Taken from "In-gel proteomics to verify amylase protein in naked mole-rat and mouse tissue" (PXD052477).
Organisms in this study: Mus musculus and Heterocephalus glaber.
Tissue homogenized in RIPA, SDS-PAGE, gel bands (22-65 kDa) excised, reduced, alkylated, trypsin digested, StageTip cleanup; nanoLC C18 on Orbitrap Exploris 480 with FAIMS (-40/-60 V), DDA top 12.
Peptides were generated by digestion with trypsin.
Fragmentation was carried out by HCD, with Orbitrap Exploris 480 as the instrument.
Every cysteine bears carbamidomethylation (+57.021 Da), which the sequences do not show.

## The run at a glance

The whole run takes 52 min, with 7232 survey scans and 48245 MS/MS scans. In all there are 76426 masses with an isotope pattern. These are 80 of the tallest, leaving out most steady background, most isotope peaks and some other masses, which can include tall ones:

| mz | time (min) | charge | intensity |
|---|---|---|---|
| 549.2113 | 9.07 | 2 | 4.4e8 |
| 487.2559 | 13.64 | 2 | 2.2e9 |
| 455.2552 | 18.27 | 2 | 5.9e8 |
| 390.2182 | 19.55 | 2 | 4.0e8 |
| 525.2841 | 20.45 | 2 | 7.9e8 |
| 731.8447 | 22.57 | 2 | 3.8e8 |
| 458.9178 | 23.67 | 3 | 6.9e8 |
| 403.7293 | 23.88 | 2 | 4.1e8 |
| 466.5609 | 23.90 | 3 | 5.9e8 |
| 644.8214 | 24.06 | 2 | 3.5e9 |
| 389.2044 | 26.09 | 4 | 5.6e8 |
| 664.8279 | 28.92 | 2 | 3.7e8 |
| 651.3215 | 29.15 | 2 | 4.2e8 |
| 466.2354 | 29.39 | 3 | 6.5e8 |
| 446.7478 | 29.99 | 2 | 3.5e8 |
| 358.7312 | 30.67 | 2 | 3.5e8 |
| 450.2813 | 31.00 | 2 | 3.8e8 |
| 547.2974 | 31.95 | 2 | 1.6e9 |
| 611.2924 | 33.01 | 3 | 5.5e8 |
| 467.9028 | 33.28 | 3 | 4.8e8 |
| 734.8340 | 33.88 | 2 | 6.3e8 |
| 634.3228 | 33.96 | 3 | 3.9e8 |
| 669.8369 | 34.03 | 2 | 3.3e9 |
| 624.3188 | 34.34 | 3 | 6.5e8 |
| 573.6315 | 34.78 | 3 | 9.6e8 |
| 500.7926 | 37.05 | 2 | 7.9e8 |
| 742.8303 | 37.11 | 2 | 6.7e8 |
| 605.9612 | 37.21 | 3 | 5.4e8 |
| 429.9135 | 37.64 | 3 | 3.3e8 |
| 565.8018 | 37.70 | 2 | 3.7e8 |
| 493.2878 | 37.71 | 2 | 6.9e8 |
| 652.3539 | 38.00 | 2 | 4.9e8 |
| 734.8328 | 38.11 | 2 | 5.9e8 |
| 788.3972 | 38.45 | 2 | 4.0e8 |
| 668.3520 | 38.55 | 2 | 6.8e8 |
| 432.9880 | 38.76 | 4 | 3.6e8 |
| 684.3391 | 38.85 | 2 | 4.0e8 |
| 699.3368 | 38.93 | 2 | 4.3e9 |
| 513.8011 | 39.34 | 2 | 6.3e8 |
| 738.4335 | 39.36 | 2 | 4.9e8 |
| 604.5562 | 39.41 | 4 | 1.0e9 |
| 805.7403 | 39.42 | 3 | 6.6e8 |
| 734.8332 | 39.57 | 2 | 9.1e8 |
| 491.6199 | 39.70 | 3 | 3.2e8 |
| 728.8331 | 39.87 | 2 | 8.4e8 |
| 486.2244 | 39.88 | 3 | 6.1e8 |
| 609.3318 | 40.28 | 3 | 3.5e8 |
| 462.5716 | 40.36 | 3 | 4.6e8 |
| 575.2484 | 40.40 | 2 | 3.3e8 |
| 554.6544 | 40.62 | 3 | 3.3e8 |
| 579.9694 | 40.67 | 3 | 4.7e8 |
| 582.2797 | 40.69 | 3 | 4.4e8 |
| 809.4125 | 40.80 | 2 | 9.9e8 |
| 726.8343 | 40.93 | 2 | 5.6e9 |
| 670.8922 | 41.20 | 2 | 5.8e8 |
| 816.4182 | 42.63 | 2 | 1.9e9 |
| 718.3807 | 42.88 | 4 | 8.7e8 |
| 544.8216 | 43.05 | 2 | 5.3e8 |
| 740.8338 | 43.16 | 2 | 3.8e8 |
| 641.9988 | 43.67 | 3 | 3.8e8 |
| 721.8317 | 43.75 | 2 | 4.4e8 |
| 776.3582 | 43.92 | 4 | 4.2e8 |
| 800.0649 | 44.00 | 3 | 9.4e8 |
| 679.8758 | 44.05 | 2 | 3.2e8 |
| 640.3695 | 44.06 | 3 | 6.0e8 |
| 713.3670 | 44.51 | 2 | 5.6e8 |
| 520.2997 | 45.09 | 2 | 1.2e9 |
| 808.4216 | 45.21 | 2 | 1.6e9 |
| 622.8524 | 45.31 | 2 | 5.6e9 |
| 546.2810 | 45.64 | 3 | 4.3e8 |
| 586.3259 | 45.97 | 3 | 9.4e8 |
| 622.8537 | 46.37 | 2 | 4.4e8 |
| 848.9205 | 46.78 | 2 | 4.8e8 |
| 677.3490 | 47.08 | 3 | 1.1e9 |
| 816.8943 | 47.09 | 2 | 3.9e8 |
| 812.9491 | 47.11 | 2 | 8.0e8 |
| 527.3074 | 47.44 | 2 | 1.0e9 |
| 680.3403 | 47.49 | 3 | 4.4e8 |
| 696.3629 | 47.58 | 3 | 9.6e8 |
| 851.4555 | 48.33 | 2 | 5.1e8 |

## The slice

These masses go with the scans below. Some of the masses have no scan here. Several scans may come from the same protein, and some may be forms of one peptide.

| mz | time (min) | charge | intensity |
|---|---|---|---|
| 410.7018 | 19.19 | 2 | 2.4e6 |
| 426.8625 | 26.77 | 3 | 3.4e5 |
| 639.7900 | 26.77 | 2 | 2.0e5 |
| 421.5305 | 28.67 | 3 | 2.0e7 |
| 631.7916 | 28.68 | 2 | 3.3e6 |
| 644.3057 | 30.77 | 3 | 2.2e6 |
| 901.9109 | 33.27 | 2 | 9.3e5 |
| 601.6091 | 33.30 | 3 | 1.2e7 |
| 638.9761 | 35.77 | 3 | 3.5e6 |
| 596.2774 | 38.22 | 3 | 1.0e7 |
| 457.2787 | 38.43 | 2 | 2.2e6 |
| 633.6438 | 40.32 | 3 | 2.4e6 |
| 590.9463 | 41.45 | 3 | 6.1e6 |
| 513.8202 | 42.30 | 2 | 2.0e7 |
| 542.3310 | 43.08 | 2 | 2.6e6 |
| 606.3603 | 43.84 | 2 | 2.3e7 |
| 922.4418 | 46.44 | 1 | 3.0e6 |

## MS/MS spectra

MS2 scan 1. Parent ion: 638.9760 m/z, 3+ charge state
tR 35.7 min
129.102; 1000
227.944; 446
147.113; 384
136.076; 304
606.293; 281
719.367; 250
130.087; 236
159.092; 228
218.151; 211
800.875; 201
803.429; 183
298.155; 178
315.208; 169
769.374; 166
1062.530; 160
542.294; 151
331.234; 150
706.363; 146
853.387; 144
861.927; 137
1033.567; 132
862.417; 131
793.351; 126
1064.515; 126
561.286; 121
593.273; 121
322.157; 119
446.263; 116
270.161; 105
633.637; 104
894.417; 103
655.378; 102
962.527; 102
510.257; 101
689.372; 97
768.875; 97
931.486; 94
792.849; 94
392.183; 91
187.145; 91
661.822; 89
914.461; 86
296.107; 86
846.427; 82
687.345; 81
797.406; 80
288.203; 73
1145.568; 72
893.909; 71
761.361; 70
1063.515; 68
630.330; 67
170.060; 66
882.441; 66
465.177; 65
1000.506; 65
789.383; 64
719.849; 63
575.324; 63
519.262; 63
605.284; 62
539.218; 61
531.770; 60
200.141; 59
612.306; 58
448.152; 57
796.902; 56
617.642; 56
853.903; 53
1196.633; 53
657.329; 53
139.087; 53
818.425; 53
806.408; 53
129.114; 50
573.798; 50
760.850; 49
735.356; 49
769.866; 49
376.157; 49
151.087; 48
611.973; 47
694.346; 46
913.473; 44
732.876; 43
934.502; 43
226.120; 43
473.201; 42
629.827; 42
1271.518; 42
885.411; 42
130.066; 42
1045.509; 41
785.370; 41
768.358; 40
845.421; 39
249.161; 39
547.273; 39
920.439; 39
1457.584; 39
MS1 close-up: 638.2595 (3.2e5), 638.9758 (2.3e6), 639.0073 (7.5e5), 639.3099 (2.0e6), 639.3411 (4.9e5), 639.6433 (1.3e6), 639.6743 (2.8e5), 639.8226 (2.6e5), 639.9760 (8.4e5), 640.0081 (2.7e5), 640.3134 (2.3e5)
Sequence: KWYDLM(ox)MQNKDDLAK (confidence 0.99)
Peak identities: 129.102: y1-H2O+, 147.113: y1+, 136.076: Y immonium, 130.087: y1-NH3+, 159.092: W immonium, 218.151: y2+, 800.875: y13++, 803.429: y7+, 298.155: b2-NH3+, 769.374: y13-CH4SO++ isotope, 1062.530: y9+, 331.234: y3+, 706.363: b5+, 853.387: b6+, 793.351: b12++ isotope, 561.286: y5+, 593.273: b4+, 446.263: y4+, 894.417: y14++ isotope, 689.372: y6+, 768.875: y13-CH4SO++, 931.486: y8+, 792.849: b12++, 392.183: YDL internal, 661.822: y11++, 914.461: y8-NH3+, 1145.568: y10-CH4SO+, 893.909: y14++, 465.177: WYD internal, 605.284: y10++, 539.218: YDLM(ox) internal, 531.770: y9++, 200.141: y2-H2O+, 617.642: precursor-CH4SO+++, 376.157: DLM(ox) internal, 913.473: y8-H2O+, 473.201: NKDD internal, 629.827: y11-CH4SO++, 885.411: y14-NH3++, 1045.509: y9-NH3+, 920.439: b7-CH4SO+

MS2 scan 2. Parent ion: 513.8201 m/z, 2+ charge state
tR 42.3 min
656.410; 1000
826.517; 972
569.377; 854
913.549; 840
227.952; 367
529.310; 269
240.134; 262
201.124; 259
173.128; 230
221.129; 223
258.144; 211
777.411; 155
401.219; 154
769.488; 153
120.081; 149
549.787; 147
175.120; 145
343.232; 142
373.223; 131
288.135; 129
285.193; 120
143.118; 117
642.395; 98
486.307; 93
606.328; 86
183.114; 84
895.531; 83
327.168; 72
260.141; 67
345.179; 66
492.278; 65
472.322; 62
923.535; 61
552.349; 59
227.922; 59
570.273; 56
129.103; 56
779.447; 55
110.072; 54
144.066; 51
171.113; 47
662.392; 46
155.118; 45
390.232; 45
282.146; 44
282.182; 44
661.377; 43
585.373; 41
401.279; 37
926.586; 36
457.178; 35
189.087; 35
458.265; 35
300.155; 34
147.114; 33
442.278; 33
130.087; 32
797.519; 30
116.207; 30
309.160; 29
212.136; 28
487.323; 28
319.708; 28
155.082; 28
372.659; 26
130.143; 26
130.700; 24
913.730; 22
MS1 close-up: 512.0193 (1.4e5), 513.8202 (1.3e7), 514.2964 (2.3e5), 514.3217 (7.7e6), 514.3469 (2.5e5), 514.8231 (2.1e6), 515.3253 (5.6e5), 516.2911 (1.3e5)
Sequence: LSGLSPALLR (confidence 0.99)
Peak identities: 656.410: y6+, 826.517: y8+, 569.377: y5+, 913.549: y9+, 240.134: b3-H2O+, 201.124: b2+, 173.128: a2+, 258.144: b3+, 769.488: y7+, 175.120: y1+, 285.193: y5++, 143.118: GL-CO internal, 183.114: b2-H2O+, 895.531: y9-H2O+, 345.179: SGLS internal, 472.322: y4+, 552.349: y5-NH3+, 171.113: GL internal, 282.182: PAL internal, 401.279: y3+, 458.265: b5+, 319.708: y6-H2O++

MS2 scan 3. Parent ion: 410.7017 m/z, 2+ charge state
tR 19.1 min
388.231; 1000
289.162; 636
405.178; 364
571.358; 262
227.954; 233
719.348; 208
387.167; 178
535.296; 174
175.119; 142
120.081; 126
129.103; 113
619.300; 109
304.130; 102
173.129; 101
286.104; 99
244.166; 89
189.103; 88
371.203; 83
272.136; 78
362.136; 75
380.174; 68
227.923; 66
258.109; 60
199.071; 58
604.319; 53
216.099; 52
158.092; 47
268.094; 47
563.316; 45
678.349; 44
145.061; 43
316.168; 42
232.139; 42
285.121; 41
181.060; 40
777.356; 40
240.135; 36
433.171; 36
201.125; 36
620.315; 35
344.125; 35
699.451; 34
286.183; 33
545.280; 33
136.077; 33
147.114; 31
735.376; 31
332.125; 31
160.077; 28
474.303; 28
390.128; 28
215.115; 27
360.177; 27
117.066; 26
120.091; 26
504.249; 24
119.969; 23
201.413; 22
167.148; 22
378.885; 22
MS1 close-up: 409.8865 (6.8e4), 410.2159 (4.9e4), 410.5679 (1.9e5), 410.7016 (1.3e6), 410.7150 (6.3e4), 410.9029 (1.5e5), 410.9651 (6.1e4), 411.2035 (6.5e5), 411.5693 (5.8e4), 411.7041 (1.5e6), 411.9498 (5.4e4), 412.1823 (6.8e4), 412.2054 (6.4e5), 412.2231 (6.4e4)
Sequence: TD(-h2o)SFVGGR (confidence 0.70) / TDS(-h2o)FVGGR (confidence 0.15)
Peak identities for the leading candidate: 388.231: y4+, 289.162: y3+, 405.178: a4+, 719.348: y7+, 535.296: y5+, 175.119: y1+, 120.081: F immonium, 286.104: b3+, 371.203: y4-NH3+, 272.136: y3-NH3+, 258.109: a3+, 199.071: b2+, 604.319: y6-H2O+, 158.092: y1-NH3+, 268.094: b3-H2O+, 232.139: y2+, 181.060: b2-H2O+, 433.171: b4+, 332.125: D(-h2o)SF internal, 215.115: y2-NH3+, 360.177: y7++

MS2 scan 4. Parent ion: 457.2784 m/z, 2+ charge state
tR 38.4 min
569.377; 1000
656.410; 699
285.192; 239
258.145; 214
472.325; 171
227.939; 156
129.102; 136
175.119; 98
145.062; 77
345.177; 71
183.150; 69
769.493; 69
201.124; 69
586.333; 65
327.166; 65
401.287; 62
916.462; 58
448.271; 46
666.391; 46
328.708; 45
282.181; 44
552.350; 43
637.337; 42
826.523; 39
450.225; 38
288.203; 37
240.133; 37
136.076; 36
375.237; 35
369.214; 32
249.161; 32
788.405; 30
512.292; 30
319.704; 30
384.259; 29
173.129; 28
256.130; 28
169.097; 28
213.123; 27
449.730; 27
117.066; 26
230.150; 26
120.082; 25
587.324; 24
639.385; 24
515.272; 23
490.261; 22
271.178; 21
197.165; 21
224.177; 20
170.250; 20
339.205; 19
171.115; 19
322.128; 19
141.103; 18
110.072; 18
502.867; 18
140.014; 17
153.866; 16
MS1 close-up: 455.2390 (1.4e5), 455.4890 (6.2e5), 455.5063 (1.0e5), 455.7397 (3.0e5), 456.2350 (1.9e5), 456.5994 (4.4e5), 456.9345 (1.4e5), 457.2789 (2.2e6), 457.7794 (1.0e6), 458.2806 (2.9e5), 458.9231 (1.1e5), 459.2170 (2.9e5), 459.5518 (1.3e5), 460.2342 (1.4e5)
Relative to scan 2, the neutral mass is about 113.08 Da lighter. Shared peaks include that scan's y1+, y3+, y4+, y5+, y5++, y6+ and y7+. Moved by the same mass: that scan's b3+ to 145.062 (b2+ here), b5+ to 345.177 (b4+ here).
Sequence: SGLSPALLR (confidence 0.99)
Peak identities: 569.377: y5+, 656.410: y6+, 285.192: y5++, 258.145: b3+, 472.325: y4+, 175.119: y1+, 145.062: b2+, 345.177: b4+, 769.493: y7+, 201.124: LS internal, 327.166: b4-H2O+, 401.287: y3+, 448.271: precursor-H2O++, 328.708: y6++, 282.181: PAL internal, 552.350: y5-NH3+, 288.203: y2+, 240.133: b3-H2O+, 369.214: LSPA internal, 319.704: y6-H2O++, 384.259: y3-NH3+, 173.129: LS-CO internal, 256.130: SPA internal, 169.097: PA internal, 117.066: a2+, 230.150: a3+, 639.385: y6-NH3+, 271.178: y2-NH3+, 171.115: GL internal, 141.103: PA-CO internal

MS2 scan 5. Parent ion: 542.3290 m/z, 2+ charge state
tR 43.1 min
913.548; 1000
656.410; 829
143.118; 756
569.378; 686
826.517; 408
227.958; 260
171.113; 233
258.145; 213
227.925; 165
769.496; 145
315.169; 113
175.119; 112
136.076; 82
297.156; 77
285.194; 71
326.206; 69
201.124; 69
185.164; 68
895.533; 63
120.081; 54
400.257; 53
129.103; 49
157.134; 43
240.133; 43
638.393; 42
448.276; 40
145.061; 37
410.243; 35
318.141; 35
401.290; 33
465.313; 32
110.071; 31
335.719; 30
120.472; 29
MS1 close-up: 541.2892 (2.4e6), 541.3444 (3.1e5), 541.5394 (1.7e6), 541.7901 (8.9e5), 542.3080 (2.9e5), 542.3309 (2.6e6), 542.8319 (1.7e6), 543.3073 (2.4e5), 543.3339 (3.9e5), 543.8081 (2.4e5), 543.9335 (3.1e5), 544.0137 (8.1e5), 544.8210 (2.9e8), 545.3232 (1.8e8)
Compared with scan 2, the neutral mass is about 57.02 Da heavier. Recurring here: scan 2's y1+, y3+, y5+, y5++, y6+, y7+, y8+ and y9+. Shifted by that mass: that scan's b2+ to 258.145 (b3+ here), b3+ to 315.169 (b4+ here).
Sequence: GLSGLSPALLR (confidence 0.99)
Peak identities: 913.548: y9+, 656.410: y6+, 143.118: a2+, 569.378: y5+, 826.517: y8+, 171.113: b2+, 258.145: b3+, 769.496: y7+, 315.169: b4+, 175.119: y1+, 297.156: b4-H2O+, 285.194: y5++, 201.124: LS internal, 895.533: y9-H2O+, 240.133: b3-H2O+, 448.276: y9-H2O++, 145.061: SG internal, 410.243: b5-H2O+, 401.290: y3+

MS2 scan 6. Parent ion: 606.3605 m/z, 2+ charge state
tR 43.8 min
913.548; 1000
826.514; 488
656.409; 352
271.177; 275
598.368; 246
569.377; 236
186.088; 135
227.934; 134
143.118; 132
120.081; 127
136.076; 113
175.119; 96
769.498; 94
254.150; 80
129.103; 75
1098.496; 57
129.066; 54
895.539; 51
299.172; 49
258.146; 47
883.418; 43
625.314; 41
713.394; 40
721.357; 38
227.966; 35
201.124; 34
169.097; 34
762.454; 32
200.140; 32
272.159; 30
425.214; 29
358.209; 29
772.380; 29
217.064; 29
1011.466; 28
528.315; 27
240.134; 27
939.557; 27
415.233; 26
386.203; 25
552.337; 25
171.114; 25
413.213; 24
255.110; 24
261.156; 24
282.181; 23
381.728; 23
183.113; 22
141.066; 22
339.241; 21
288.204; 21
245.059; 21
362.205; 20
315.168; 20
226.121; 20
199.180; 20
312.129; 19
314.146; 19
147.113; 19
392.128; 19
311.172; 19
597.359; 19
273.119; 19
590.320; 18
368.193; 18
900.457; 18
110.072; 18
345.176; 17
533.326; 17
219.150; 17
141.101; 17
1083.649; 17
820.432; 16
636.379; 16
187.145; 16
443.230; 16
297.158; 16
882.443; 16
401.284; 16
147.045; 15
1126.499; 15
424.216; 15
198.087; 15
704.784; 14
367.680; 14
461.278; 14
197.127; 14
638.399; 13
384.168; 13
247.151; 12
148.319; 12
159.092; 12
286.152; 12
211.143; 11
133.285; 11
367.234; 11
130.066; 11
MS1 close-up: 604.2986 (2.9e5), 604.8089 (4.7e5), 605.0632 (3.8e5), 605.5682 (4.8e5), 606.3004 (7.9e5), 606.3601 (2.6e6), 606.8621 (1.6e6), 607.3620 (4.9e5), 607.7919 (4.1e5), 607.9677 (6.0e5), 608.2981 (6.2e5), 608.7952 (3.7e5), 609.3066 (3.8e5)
Relative to scan 5, this peptide measures about 128.06 Da heavier. The peaks in common include scan 5's y1+, y3+, y5+, y6+, y7+, y8+ and y9+. Moved by the same mass: scan 5's b2+ to 299.172 (b4+ here), b3+ to 386.203 (b5+ here), b4+ to 443.230 (b6+ here).
Sequence: AGGLSGLSPALLR (confidence 0.99)
Peak identities: 913.548: y9+, 826.514: y8+, 656.409: y6+, 271.177: y2-NH3+, 569.377: y5+, 186.088: b3+, 143.118: GL-CO internal, 175.119: y1+, 769.498: y7+, 129.066: b2+, 895.539: y9-H2O+, 299.172: b4+, 258.146: GLS internal, 201.124: LS internal, 169.097: PA internal, 425.214: b6-H2O+, 358.209: a5+, 240.134: GLS-H2O internal, 415.233: a6+, 386.203: b5+, 171.114: GL internal, 282.181: PAL internal, 183.113: LS-H2O internal, 288.204: y2+, 315.168: GGLS internal, 597.359: precursor-H2O++, 368.193: b5-H2O+, 345.176: SGLS internal, 533.326: y11-H2O++, 141.101: PA-CO internal, 1083.649: y11+, 443.230: b6+, 401.284: y3+, 638.399: y6-H2O+

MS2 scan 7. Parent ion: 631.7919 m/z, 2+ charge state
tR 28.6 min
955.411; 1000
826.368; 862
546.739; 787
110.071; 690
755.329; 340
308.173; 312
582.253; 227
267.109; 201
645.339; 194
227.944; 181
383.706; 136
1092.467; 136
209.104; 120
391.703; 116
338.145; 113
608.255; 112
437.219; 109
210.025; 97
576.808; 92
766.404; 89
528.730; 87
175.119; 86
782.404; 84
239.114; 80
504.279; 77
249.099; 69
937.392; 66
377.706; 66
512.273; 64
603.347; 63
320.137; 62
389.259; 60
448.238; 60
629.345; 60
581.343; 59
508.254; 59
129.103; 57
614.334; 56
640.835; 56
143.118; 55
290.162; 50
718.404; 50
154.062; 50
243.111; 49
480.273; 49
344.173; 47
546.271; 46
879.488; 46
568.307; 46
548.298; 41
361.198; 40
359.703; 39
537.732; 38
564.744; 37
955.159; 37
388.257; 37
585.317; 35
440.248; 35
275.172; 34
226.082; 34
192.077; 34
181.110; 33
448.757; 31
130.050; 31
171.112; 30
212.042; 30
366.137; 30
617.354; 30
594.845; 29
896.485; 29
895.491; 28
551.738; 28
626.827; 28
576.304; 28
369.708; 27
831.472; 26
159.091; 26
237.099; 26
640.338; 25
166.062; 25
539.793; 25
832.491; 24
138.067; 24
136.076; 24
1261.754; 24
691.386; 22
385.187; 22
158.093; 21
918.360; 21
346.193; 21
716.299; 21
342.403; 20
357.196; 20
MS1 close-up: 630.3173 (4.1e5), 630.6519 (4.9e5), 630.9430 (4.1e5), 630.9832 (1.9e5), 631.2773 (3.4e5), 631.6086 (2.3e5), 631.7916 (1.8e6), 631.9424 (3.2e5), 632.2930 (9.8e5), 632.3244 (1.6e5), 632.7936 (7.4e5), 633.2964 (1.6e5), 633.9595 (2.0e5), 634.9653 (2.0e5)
Sequence: VAHEAFCSWR (confidence 0.99)
Peak identities: 955.411: y7+, 826.368: y6+, 546.739: y8++, 110.071: H immonium, 755.329: y5+, 308.173: b3+, 582.253: y9++, 267.109: HE internal, 1092.467: y8+, 209.104: AH internal, 338.145: AHE internal, 608.255: y4+, 437.219: b4+, 175.119: y1+, 239.114: HE-CO internal, 249.099: HE-H2O internal, 937.392: y7-H2O+, 320.137: AHE-H2O internal, 448.238: y3+, 508.254: b5+, 143.118: a2+, 290.162: b3-H2O+, 344.173: y2-NH3+, 361.198: y2+, 537.732: y8-H2O++, 181.110: AH-CO internal, 171.112: b2+, 159.091: W immonium, 158.093: y1-NH3+

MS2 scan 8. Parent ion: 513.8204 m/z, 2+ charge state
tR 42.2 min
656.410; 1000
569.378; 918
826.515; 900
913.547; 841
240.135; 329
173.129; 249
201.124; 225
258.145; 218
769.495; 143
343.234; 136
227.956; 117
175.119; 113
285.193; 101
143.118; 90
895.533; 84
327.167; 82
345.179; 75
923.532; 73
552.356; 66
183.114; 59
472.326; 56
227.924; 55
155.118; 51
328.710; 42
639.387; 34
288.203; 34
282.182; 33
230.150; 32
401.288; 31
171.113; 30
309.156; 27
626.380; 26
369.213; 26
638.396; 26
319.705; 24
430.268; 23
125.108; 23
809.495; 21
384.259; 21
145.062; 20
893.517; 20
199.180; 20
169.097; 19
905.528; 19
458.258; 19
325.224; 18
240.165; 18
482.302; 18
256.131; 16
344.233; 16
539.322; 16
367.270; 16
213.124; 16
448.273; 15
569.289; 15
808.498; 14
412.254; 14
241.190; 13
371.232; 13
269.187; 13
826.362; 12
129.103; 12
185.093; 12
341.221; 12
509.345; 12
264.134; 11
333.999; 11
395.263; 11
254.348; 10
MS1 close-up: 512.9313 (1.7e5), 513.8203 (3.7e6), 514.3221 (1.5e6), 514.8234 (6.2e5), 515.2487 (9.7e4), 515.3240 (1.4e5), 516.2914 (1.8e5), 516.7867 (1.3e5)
Same precursor as scan 2 and at about the same time. Recurring here: that scan's y3+, y4+, y5+, y5++, y6+, y7+, y8+ and y9+.
Sequence: LSGLSPALLR (confidence 0.99)
Peak identities: 656.410: y6+, 569.378: y5+, 826.515: y8+, 913.547: y9+, 240.135: b3-H2O+, 173.129: a2+, 201.124: b2+, 258.145: b3+, 769.495: y7+, 343.234: a4+, 175.119: y1+, 285.193: y5++, 143.118: GL-CO internal, 895.533: y9-H2O+, 345.179: SGLS internal, 552.356: y5-NH3+, 183.114: b2-H2O+, 472.326: y4+, 328.710: y6++, 639.387: y6-NH3+, 288.203: y2+, 282.182: PAL internal, 230.150: a3+, 401.288: y3+, 171.113: GL internal, 369.213: LSPA internal, 638.396: y6-H2O+, 319.705: y6-H2O++, 430.268: a5+, 809.495: y8-NH3+, 384.259: y3-NH3+, 145.062: SG internal, 169.097: PA internal, 458.258: b5+, 256.131: SPA internal, 448.273: y9-H2O++, 808.498: y8-H2O+, 371.232: b4+, 185.093: SP internal, 395.263: PALL internal

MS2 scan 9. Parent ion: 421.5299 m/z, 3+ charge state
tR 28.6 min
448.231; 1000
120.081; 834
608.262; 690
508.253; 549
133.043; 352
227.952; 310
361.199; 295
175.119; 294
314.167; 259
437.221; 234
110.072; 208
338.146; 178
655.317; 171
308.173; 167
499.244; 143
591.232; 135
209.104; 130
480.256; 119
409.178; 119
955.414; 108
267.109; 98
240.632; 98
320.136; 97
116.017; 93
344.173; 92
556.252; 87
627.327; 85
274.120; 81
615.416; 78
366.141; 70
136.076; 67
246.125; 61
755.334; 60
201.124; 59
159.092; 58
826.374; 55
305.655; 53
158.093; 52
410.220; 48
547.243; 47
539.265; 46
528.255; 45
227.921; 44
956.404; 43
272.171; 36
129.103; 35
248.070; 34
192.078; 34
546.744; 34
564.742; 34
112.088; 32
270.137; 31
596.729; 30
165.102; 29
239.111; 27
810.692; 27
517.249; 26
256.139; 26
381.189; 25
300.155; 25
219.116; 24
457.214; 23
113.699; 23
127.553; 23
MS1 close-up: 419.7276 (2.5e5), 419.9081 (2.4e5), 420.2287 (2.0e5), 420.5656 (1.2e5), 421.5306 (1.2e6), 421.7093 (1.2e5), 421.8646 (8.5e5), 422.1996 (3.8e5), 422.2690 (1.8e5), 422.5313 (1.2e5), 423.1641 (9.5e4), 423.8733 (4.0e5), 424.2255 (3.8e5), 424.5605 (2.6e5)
Same neutral mass as scan 7, at another charge and at about the same time. Shared peaks include scan 7's y1+, y2+, y3+, y4+, y5+, y6+, y7+ and y8++.
Sequence: VAHEAFCSWR (confidence 0.99)
Peak identities: 448.231: y3+, 120.081: F immonium, 608.262: y4+, 508.253: b5+, 133.043: C(cam) immonium, 361.199: y2+, 175.119: y1+, 437.221: b4+, 110.072: H immonium, 338.146: AHE internal, 655.317: b6+, 308.173: b3+, 591.232: y4-NH3+, 209.104: AH internal, 480.256: a5+, 955.414: y7+, 267.109: HE internal, 320.136: AHE-H2O internal, 344.173: y2-NH3+, 627.327: a6+, 274.120: SW internal, 246.125: SW-CO internal, 755.334: y5+, 159.092: W immonium, 826.374: y6+, 158.093: y1-NH3+, 248.070: CS internal, 546.744: y8++, 112.088: R-NH3 immonium

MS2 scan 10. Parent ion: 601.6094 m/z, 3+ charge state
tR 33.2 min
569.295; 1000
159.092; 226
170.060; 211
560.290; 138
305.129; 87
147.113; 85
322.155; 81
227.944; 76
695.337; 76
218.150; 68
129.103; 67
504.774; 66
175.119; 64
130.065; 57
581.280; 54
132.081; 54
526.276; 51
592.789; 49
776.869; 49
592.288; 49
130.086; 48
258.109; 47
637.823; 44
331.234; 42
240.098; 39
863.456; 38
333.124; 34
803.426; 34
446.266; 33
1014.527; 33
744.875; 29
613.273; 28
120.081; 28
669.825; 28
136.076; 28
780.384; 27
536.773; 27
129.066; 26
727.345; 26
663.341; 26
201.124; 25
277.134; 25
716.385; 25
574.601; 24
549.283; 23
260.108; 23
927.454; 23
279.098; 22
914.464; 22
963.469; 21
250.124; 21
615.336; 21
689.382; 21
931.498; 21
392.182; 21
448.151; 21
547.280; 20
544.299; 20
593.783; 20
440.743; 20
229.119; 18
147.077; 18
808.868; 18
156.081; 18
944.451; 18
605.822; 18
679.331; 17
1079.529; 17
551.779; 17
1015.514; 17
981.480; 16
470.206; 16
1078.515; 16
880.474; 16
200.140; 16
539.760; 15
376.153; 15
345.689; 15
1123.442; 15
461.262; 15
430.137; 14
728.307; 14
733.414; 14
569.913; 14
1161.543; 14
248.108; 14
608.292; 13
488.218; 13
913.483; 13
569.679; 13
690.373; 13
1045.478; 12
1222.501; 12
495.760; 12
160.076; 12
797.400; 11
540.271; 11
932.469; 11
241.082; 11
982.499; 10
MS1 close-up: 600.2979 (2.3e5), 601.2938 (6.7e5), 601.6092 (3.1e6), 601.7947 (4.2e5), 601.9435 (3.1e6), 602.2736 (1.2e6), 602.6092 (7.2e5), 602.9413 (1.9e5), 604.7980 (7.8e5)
Compared with scan 1, this peptide measures about 112.10 Da lighter. Recurring here: scan 1's y1+, y2+, y3+, y4+, y6+, y7+ and y8+.
Sequence: WYDLM(ox)M(ox)QNKDDLAK (confidence 0.99)
Peak identities: 159.092: W immonium, 147.113: y1+, 322.155: a2+, 695.337: y12-CH4SO++, 218.150: y2+, 129.103: y1-H2O+, 581.280: y10-CH4SO++, 776.869: y13-CH4SO++, 130.086: y1-NH3+, 637.823: y11-CH4SO++, 331.234: y3+, 803.426: y7+, 446.266: y4+, 1014.527: y9-CH4SO+, 613.273: y10++, 669.825: y11++, 136.076: Y immonium, 727.345: y12++, 201.124: y2-NH3+, 914.464: y8-NH3+, 689.382: y6+, 931.498: y8+, 392.182: YDL internal, 808.868: y13++, 1078.515: y9+, 200.140: y2-H2O+, 539.760: y9++, 376.153: DLM(ox) internal, 913.483: y8-H2O+

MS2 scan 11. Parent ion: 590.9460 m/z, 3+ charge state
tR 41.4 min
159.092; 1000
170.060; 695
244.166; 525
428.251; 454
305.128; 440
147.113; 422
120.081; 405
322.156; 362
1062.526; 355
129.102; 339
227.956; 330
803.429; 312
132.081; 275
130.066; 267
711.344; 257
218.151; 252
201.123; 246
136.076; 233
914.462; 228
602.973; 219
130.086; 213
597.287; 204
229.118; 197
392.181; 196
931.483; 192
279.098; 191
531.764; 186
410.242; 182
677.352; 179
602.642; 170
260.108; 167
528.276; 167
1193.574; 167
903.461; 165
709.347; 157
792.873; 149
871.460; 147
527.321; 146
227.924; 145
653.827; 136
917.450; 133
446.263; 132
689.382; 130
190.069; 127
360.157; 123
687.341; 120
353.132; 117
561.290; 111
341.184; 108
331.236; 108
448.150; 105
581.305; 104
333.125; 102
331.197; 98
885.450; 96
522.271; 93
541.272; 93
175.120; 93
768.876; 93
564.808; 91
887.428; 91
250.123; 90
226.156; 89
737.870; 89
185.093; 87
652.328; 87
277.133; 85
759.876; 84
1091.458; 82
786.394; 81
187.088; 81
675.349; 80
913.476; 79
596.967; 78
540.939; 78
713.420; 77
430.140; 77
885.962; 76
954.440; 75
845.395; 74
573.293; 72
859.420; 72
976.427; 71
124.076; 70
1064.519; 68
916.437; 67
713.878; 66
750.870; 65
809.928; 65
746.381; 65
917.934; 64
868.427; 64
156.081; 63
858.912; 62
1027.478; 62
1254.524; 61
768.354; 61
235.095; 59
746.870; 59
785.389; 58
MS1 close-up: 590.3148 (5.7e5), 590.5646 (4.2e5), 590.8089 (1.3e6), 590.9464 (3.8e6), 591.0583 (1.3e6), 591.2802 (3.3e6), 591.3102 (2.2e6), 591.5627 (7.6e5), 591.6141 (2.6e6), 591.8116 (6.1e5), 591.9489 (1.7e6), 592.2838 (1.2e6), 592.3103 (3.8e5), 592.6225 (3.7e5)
Relative to scan 10, this peptide measures about 31.99 Da lighter. Recurring here: scan 10's y1+, y2+, y3+, y4+, y6+, y7+ and y8+. Shifted by that mass, divided by the ion's charge: that scan's y10++ to 597.287, y11++ to 653.827, y12++ to 711.344, y13++ to 792.873.
Sequence: WYDLMMQNKDDLAK (confidence 0.99)
Peak identities: 159.092: W immonium, 428.251: y4-H2O+, 147.113: y1+, 322.156: a2+, 1062.526: y9+, 129.102: y1-H2O+, 803.429: y7+, 711.344: y12++, 218.151: y2+, 201.123: y2-NH3+, 136.076: Y immonium, 914.462: y8-NH3+, 130.086: y1-NH3+, 597.287: y10++, 392.181: YDL internal, 931.483: y8+, 531.764: y9++, 1193.574: y10+, 792.873: y13++, 653.827: y11++, 446.263: y4+, 689.382: y6+, 360.157: DLM internal, 561.290: y5+, 331.236: y3+, 786.394: y7-NH3+, 913.476: y8-H2O+

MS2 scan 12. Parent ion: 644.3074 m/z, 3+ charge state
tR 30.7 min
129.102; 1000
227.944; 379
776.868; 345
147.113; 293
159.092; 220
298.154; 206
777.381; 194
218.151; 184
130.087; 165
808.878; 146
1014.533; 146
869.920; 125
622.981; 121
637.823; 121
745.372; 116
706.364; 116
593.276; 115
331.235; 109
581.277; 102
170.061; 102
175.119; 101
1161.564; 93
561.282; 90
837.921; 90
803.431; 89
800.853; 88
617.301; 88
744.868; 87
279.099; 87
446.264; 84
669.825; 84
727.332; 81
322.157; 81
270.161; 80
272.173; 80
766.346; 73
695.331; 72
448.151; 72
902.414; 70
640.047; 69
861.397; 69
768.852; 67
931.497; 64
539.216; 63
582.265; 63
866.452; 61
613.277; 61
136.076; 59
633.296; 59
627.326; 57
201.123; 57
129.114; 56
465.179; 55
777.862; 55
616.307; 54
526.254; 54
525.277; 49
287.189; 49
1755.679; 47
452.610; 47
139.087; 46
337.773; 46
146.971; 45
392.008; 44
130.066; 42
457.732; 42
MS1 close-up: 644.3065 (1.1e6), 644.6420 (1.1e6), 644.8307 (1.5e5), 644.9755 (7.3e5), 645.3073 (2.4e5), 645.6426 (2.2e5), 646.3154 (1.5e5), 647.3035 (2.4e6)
Compared with scan 1, the neutral mass is about 15.99 Da heavier. The peaks in common include that scan's b5+, y1+, y2+, y3+, y4+, y5+, y7+ and y8+. Moved by the same mass, divided by the ion's charge: scan 1's b12++ to 800.853, y10++ to 613.277, y11++ to 669.825, y13++ to 808.878.
Sequence: KWYDLM(ox)M(ox)QNKDDLAK (confidence 0.98)
Peak identities: 129.102: y1-H2O+, 776.868: y13-CH4SO++, 147.113: y1+, 159.092: W immonium, 298.154: b2-NH3+, 218.151: y2+, 130.087: y1-NH3+, 808.878: y13++, 1014.533: y9-CH4SO+, 622.981: precursor-CH4SO+++, 637.823: y11-CH4SO++, 706.364: b5+, 593.276: b4+, 331.235: y3+, 1161.564: y10-CH4SO+, 561.282: y5+, 803.431: y7+, 800.853: b12++, 446.264: y4+, 669.825: y11++, 727.332: y12++, 931.497: y8+, 539.216: YDLM(ox) internal, 613.277: y10++, 136.076: Y immonium, 201.123: y2-NH3+, 465.179: WYD internal, 287.189: a2+, 457.732: y8-NH3++

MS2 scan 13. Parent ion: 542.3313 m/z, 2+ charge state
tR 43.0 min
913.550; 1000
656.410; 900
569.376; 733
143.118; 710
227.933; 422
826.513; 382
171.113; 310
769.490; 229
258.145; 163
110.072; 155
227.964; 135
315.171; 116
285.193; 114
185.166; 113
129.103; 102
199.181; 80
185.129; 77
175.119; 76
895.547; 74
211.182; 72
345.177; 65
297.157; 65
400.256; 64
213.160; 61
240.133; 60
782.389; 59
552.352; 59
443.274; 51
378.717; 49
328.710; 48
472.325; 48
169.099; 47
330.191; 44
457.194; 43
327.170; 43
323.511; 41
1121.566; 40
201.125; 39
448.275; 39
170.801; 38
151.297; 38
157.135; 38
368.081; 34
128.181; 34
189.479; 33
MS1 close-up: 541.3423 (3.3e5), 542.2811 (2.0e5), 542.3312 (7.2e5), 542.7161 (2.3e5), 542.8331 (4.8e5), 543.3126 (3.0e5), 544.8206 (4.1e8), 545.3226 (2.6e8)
Same precursor as scan 5 and at about the same time. Shared peaks include that scan's b4+, y1+, y5+, y5++, y6+, y7+, y8+ and y9+.
Sequence: GLSGLSPALLR (confidence 0.99)
Peak identities: 913.550: y9+, 656.410: y6+, 569.376: y5+, 143.118: a2+, 826.513: y8+, 171.113: b2+, 769.490: y7+, 258.145: b3+, 315.171: b4+, 285.193: y5++, 185.129: AL internal, 175.119: y1+, 895.547: y9-H2O+, 345.177: SGLS internal, 297.157: b4-H2O+, 240.133: b3-H2O+, 552.352: y5-NH3+, 328.710: y6++, 472.325: y4+, 201.125: LS internal, 448.275: y9-H2O++, 157.135: AL-CO internal

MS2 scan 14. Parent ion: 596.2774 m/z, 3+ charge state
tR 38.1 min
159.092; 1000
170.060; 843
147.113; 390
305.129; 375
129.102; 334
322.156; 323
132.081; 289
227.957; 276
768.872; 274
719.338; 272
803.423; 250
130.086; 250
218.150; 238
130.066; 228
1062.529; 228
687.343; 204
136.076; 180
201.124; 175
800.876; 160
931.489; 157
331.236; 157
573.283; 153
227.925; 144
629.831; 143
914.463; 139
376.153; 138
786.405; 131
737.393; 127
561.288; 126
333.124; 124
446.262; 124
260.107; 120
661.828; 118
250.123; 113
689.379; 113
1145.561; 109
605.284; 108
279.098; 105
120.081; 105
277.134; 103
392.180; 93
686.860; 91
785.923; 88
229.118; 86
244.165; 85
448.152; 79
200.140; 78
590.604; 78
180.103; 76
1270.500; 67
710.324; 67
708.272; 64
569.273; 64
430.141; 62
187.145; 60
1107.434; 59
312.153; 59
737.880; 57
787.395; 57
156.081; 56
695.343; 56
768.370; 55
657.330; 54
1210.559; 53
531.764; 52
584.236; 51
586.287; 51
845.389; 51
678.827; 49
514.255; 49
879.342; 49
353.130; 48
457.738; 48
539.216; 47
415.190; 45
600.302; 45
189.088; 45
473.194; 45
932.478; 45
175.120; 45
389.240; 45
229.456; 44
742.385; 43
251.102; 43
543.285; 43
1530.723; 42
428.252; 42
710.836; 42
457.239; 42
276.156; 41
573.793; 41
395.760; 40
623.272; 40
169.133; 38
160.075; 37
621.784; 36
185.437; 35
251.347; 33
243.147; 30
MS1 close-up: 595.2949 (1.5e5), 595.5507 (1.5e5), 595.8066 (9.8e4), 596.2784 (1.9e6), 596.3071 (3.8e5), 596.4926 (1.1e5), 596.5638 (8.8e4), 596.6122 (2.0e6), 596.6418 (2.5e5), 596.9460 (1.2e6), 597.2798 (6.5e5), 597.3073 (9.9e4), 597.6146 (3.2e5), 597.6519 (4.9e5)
Compared with scan 10, this peptide measures about 16.00 Da lighter. Shared peaks include that scan's y1+, y2+, y3+, y4+, y6+, y7+ and y8+. Shifted by that mass, divided by the ion's charge: scan 10's y9+ to 1062.529, y9++ to 531.764, y10++ to 605.284, y11++ to 661.828, y12++ to 719.338.
Sequence: WYDLM(ox)MQNKDDLAK (confidence 0.99)
Peak identities: 159.092: W immonium, 147.113: y1+, 129.102: y1-H2O+, 322.156: a2+, 768.872: y13-CH4SO++, 719.338: y12++, 803.423: y7+, 130.086: y1-NH3+, 218.150: y2+, 1062.529: y9+, 687.343: y12-CH4SO++, 136.076: Y immonium, 201.124: y2-NH3+, 800.876: y13++, 931.489: y8+, 331.236: y3+, 573.283: y10-CH4SO++, 629.831: y11-CH4SO++, 914.463: y8-NH3+, 376.153: DLM(ox) internal, 786.405: y7-NH3+, 561.288: y5+, 446.262: y4+, 260.107: MQ internal, 661.828: y11++, 689.379: y6+, 1145.561: y10-CH4SO+, 605.284: y10++, 279.098: YD internal, 392.180: YDL internal, 229.118: DL internal, 200.140: y2-H2O+, 590.604: precursor-NH3+++, 710.324: y12-H2O++, 531.764: y9++, 457.738: y8-NH3++, 539.216: YDLM(ox) internal, 251.102: YD-CO internal, 543.285: y5-H2O+, 428.252: y4-H2O+, 710.836: y12-NH3++, 457.239: y8-H2O++, 243.147: NK internal

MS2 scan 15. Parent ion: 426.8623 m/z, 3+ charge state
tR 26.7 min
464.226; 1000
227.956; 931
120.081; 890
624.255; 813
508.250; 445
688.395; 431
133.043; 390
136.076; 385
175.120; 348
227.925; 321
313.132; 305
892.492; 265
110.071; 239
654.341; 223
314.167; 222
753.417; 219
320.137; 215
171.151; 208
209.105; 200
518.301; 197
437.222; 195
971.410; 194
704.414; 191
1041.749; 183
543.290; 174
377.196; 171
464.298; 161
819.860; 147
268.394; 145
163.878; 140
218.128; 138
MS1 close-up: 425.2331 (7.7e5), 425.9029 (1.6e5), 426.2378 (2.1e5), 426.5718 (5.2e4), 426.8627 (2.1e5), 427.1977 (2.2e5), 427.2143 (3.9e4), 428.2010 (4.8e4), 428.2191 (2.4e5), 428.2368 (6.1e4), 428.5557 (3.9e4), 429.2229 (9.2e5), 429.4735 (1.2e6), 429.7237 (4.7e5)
Against scan 7, this peptide measures about 16.00 Da heavier. The peaks in common include scan 7's b4+, b5+ and y1+. Shifted by that mass: scan 7's y2+ to 377.196, y3+ to 464.226, y4+ to 624.255, y7+ to 971.410.
Sequence: VAHEAFCSW(ox)R (confidence 0.90)
Peak identities: 464.226: y3+, 120.081: F immonium, 624.255: y4+, 508.250: b5+, 133.043: C(cam) immonium, 175.120: y1+, 110.071: H immonium, 209.105: AH internal, 437.222: b4+, 971.410: y7+, 377.196: y2+

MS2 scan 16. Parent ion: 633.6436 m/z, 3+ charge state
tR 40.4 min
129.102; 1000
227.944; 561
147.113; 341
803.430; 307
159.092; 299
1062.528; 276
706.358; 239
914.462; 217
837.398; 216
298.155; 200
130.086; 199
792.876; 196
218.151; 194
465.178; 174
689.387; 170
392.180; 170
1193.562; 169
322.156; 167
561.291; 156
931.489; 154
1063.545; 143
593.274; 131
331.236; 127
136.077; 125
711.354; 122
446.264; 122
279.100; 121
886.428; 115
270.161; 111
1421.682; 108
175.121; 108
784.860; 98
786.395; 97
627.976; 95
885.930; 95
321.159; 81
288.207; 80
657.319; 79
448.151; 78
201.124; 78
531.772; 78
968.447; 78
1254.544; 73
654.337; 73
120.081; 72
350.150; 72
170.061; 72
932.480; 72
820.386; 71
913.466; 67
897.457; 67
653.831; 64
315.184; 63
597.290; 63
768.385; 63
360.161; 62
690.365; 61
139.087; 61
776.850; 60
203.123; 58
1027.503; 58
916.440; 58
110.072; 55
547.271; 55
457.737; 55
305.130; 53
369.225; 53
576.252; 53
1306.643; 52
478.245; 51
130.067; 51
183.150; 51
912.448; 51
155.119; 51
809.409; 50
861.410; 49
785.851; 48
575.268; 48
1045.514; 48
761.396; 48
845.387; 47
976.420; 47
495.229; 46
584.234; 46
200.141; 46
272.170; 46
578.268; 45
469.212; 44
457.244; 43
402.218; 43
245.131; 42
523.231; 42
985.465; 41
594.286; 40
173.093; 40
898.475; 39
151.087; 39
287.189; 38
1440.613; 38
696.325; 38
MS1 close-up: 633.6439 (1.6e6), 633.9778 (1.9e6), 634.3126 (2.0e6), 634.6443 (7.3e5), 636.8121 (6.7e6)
Relative to scan 1, this peptide measures about 16.00 Da lighter. Recurring here: scan 1's y3+, y4+, y5+, y6+, y7+, y8+, y9+ and y9++. Shifted by that mass, divided by the ion's charge: that scan's b6+ to 837.398, b12++ to 784.860, y10++ to 597.290, y11++ to 653.831, y13++ to 792.876.
Sequence: KWYDLMMQNKDDLAK (confidence 0.99)
Peak identities: 129.102: y1-H2O+, 147.113: y1+, 803.430: y7+, 159.092: W immonium, 1062.528: y9+, 706.358: b5+, 914.462: y8-NH3+, 837.398: b6+, 298.155: b2-NH3+, 130.086: y1-NH3+, 792.876: y13++, 218.151: y2+, 465.178: WYD internal, 689.387: y6+, 1193.562: y10+, 322.156: WY-CO internal, 561.291: y5+, 931.489: y8+, 593.274: b4+, 331.236: y3+, 136.077: Y immonium, 711.354: y12++, 446.264: y4+, 279.100: YD internal, 1421.682: y12+, 784.860: b12++, 786.395: y7-NH3+, 627.976: precursor-NH3+++, 201.124: y2-NH3+, 531.772: y9++, 968.447: b7+, 654.337: y11++ isotope, 350.150: WY internal, 913.466: y8-H2O+, 653.831: y11++, 315.184: b2+, 597.290: y10++, 360.161: DLM internal, 457.737: y8-NH3++, 576.252: b4-NH3+, 1306.643: y11+, 478.245: b3+, 809.409: a6+, 575.268: b4-H2O+, 1045.514: y9-NH3+, 200.141: y2-H2O+, 457.244: y8-H2O++, 402.218: y7++, 245.131: LM internal, 287.189: a2+

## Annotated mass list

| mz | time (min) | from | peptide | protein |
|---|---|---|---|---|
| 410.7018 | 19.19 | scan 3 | TD(-h2o)SFVGGR (site uncertain) | Aldh5a1 |
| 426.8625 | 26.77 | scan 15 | VAHEAFCSW(ox)R | Aldh5a1 |
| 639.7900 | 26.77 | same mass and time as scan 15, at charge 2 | VAHEAFCSW(ox)R | Aldh5a1 |
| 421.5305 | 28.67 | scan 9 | VAHEAFCSWR | Aldh5a1 |
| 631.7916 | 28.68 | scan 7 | VAHEAFCSWR | Aldh5a1 |
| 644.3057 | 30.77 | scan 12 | KWYDLM(ox)M(ox)QNKDDLAK | Aldh5a1 |
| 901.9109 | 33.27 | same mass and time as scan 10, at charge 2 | WYDLM(ox)M(ox)QNKDDLAK | Aldh5a1 |
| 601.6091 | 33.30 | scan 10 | WYDLM(ox)M(ox)QNKDDLAK | Aldh5a1 |
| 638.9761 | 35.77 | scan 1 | KWYDLM(ox)MQNKDDLAK | Aldh5a1 |
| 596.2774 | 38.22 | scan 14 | WYDLM(ox)MQNKDDLAK | Aldh5a1 |
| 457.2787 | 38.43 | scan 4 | SGLSPALLR | Aldh5a1 |
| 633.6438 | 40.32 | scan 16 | KWYDLMMQNKDDLAK | Aldh5a1 |
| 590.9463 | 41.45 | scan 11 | WYDLMMQNKDDLAK | Aldh5a1 |
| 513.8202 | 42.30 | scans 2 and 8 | LSGLSPALLR | Aldh5a1 |
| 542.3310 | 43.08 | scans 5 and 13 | GLSGLSPALLR | Aldh5a1 |
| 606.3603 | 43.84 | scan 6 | AGGLSGLSPALLR | Aldh5a1 |
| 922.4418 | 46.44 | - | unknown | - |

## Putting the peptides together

- Scans 1, 2, 3, 4, 5, 6, 7, 8, 9, 10, 11, 12, 13, 14, 15 and 16: 8 peptides of Succinate-semialdehyde dehydrogenase (Aldh5a1, A0AAX6PBK3, Heterocephalus glaber). These scans cover residues 27-47, 83-92 and 105-119 of its 514 residues.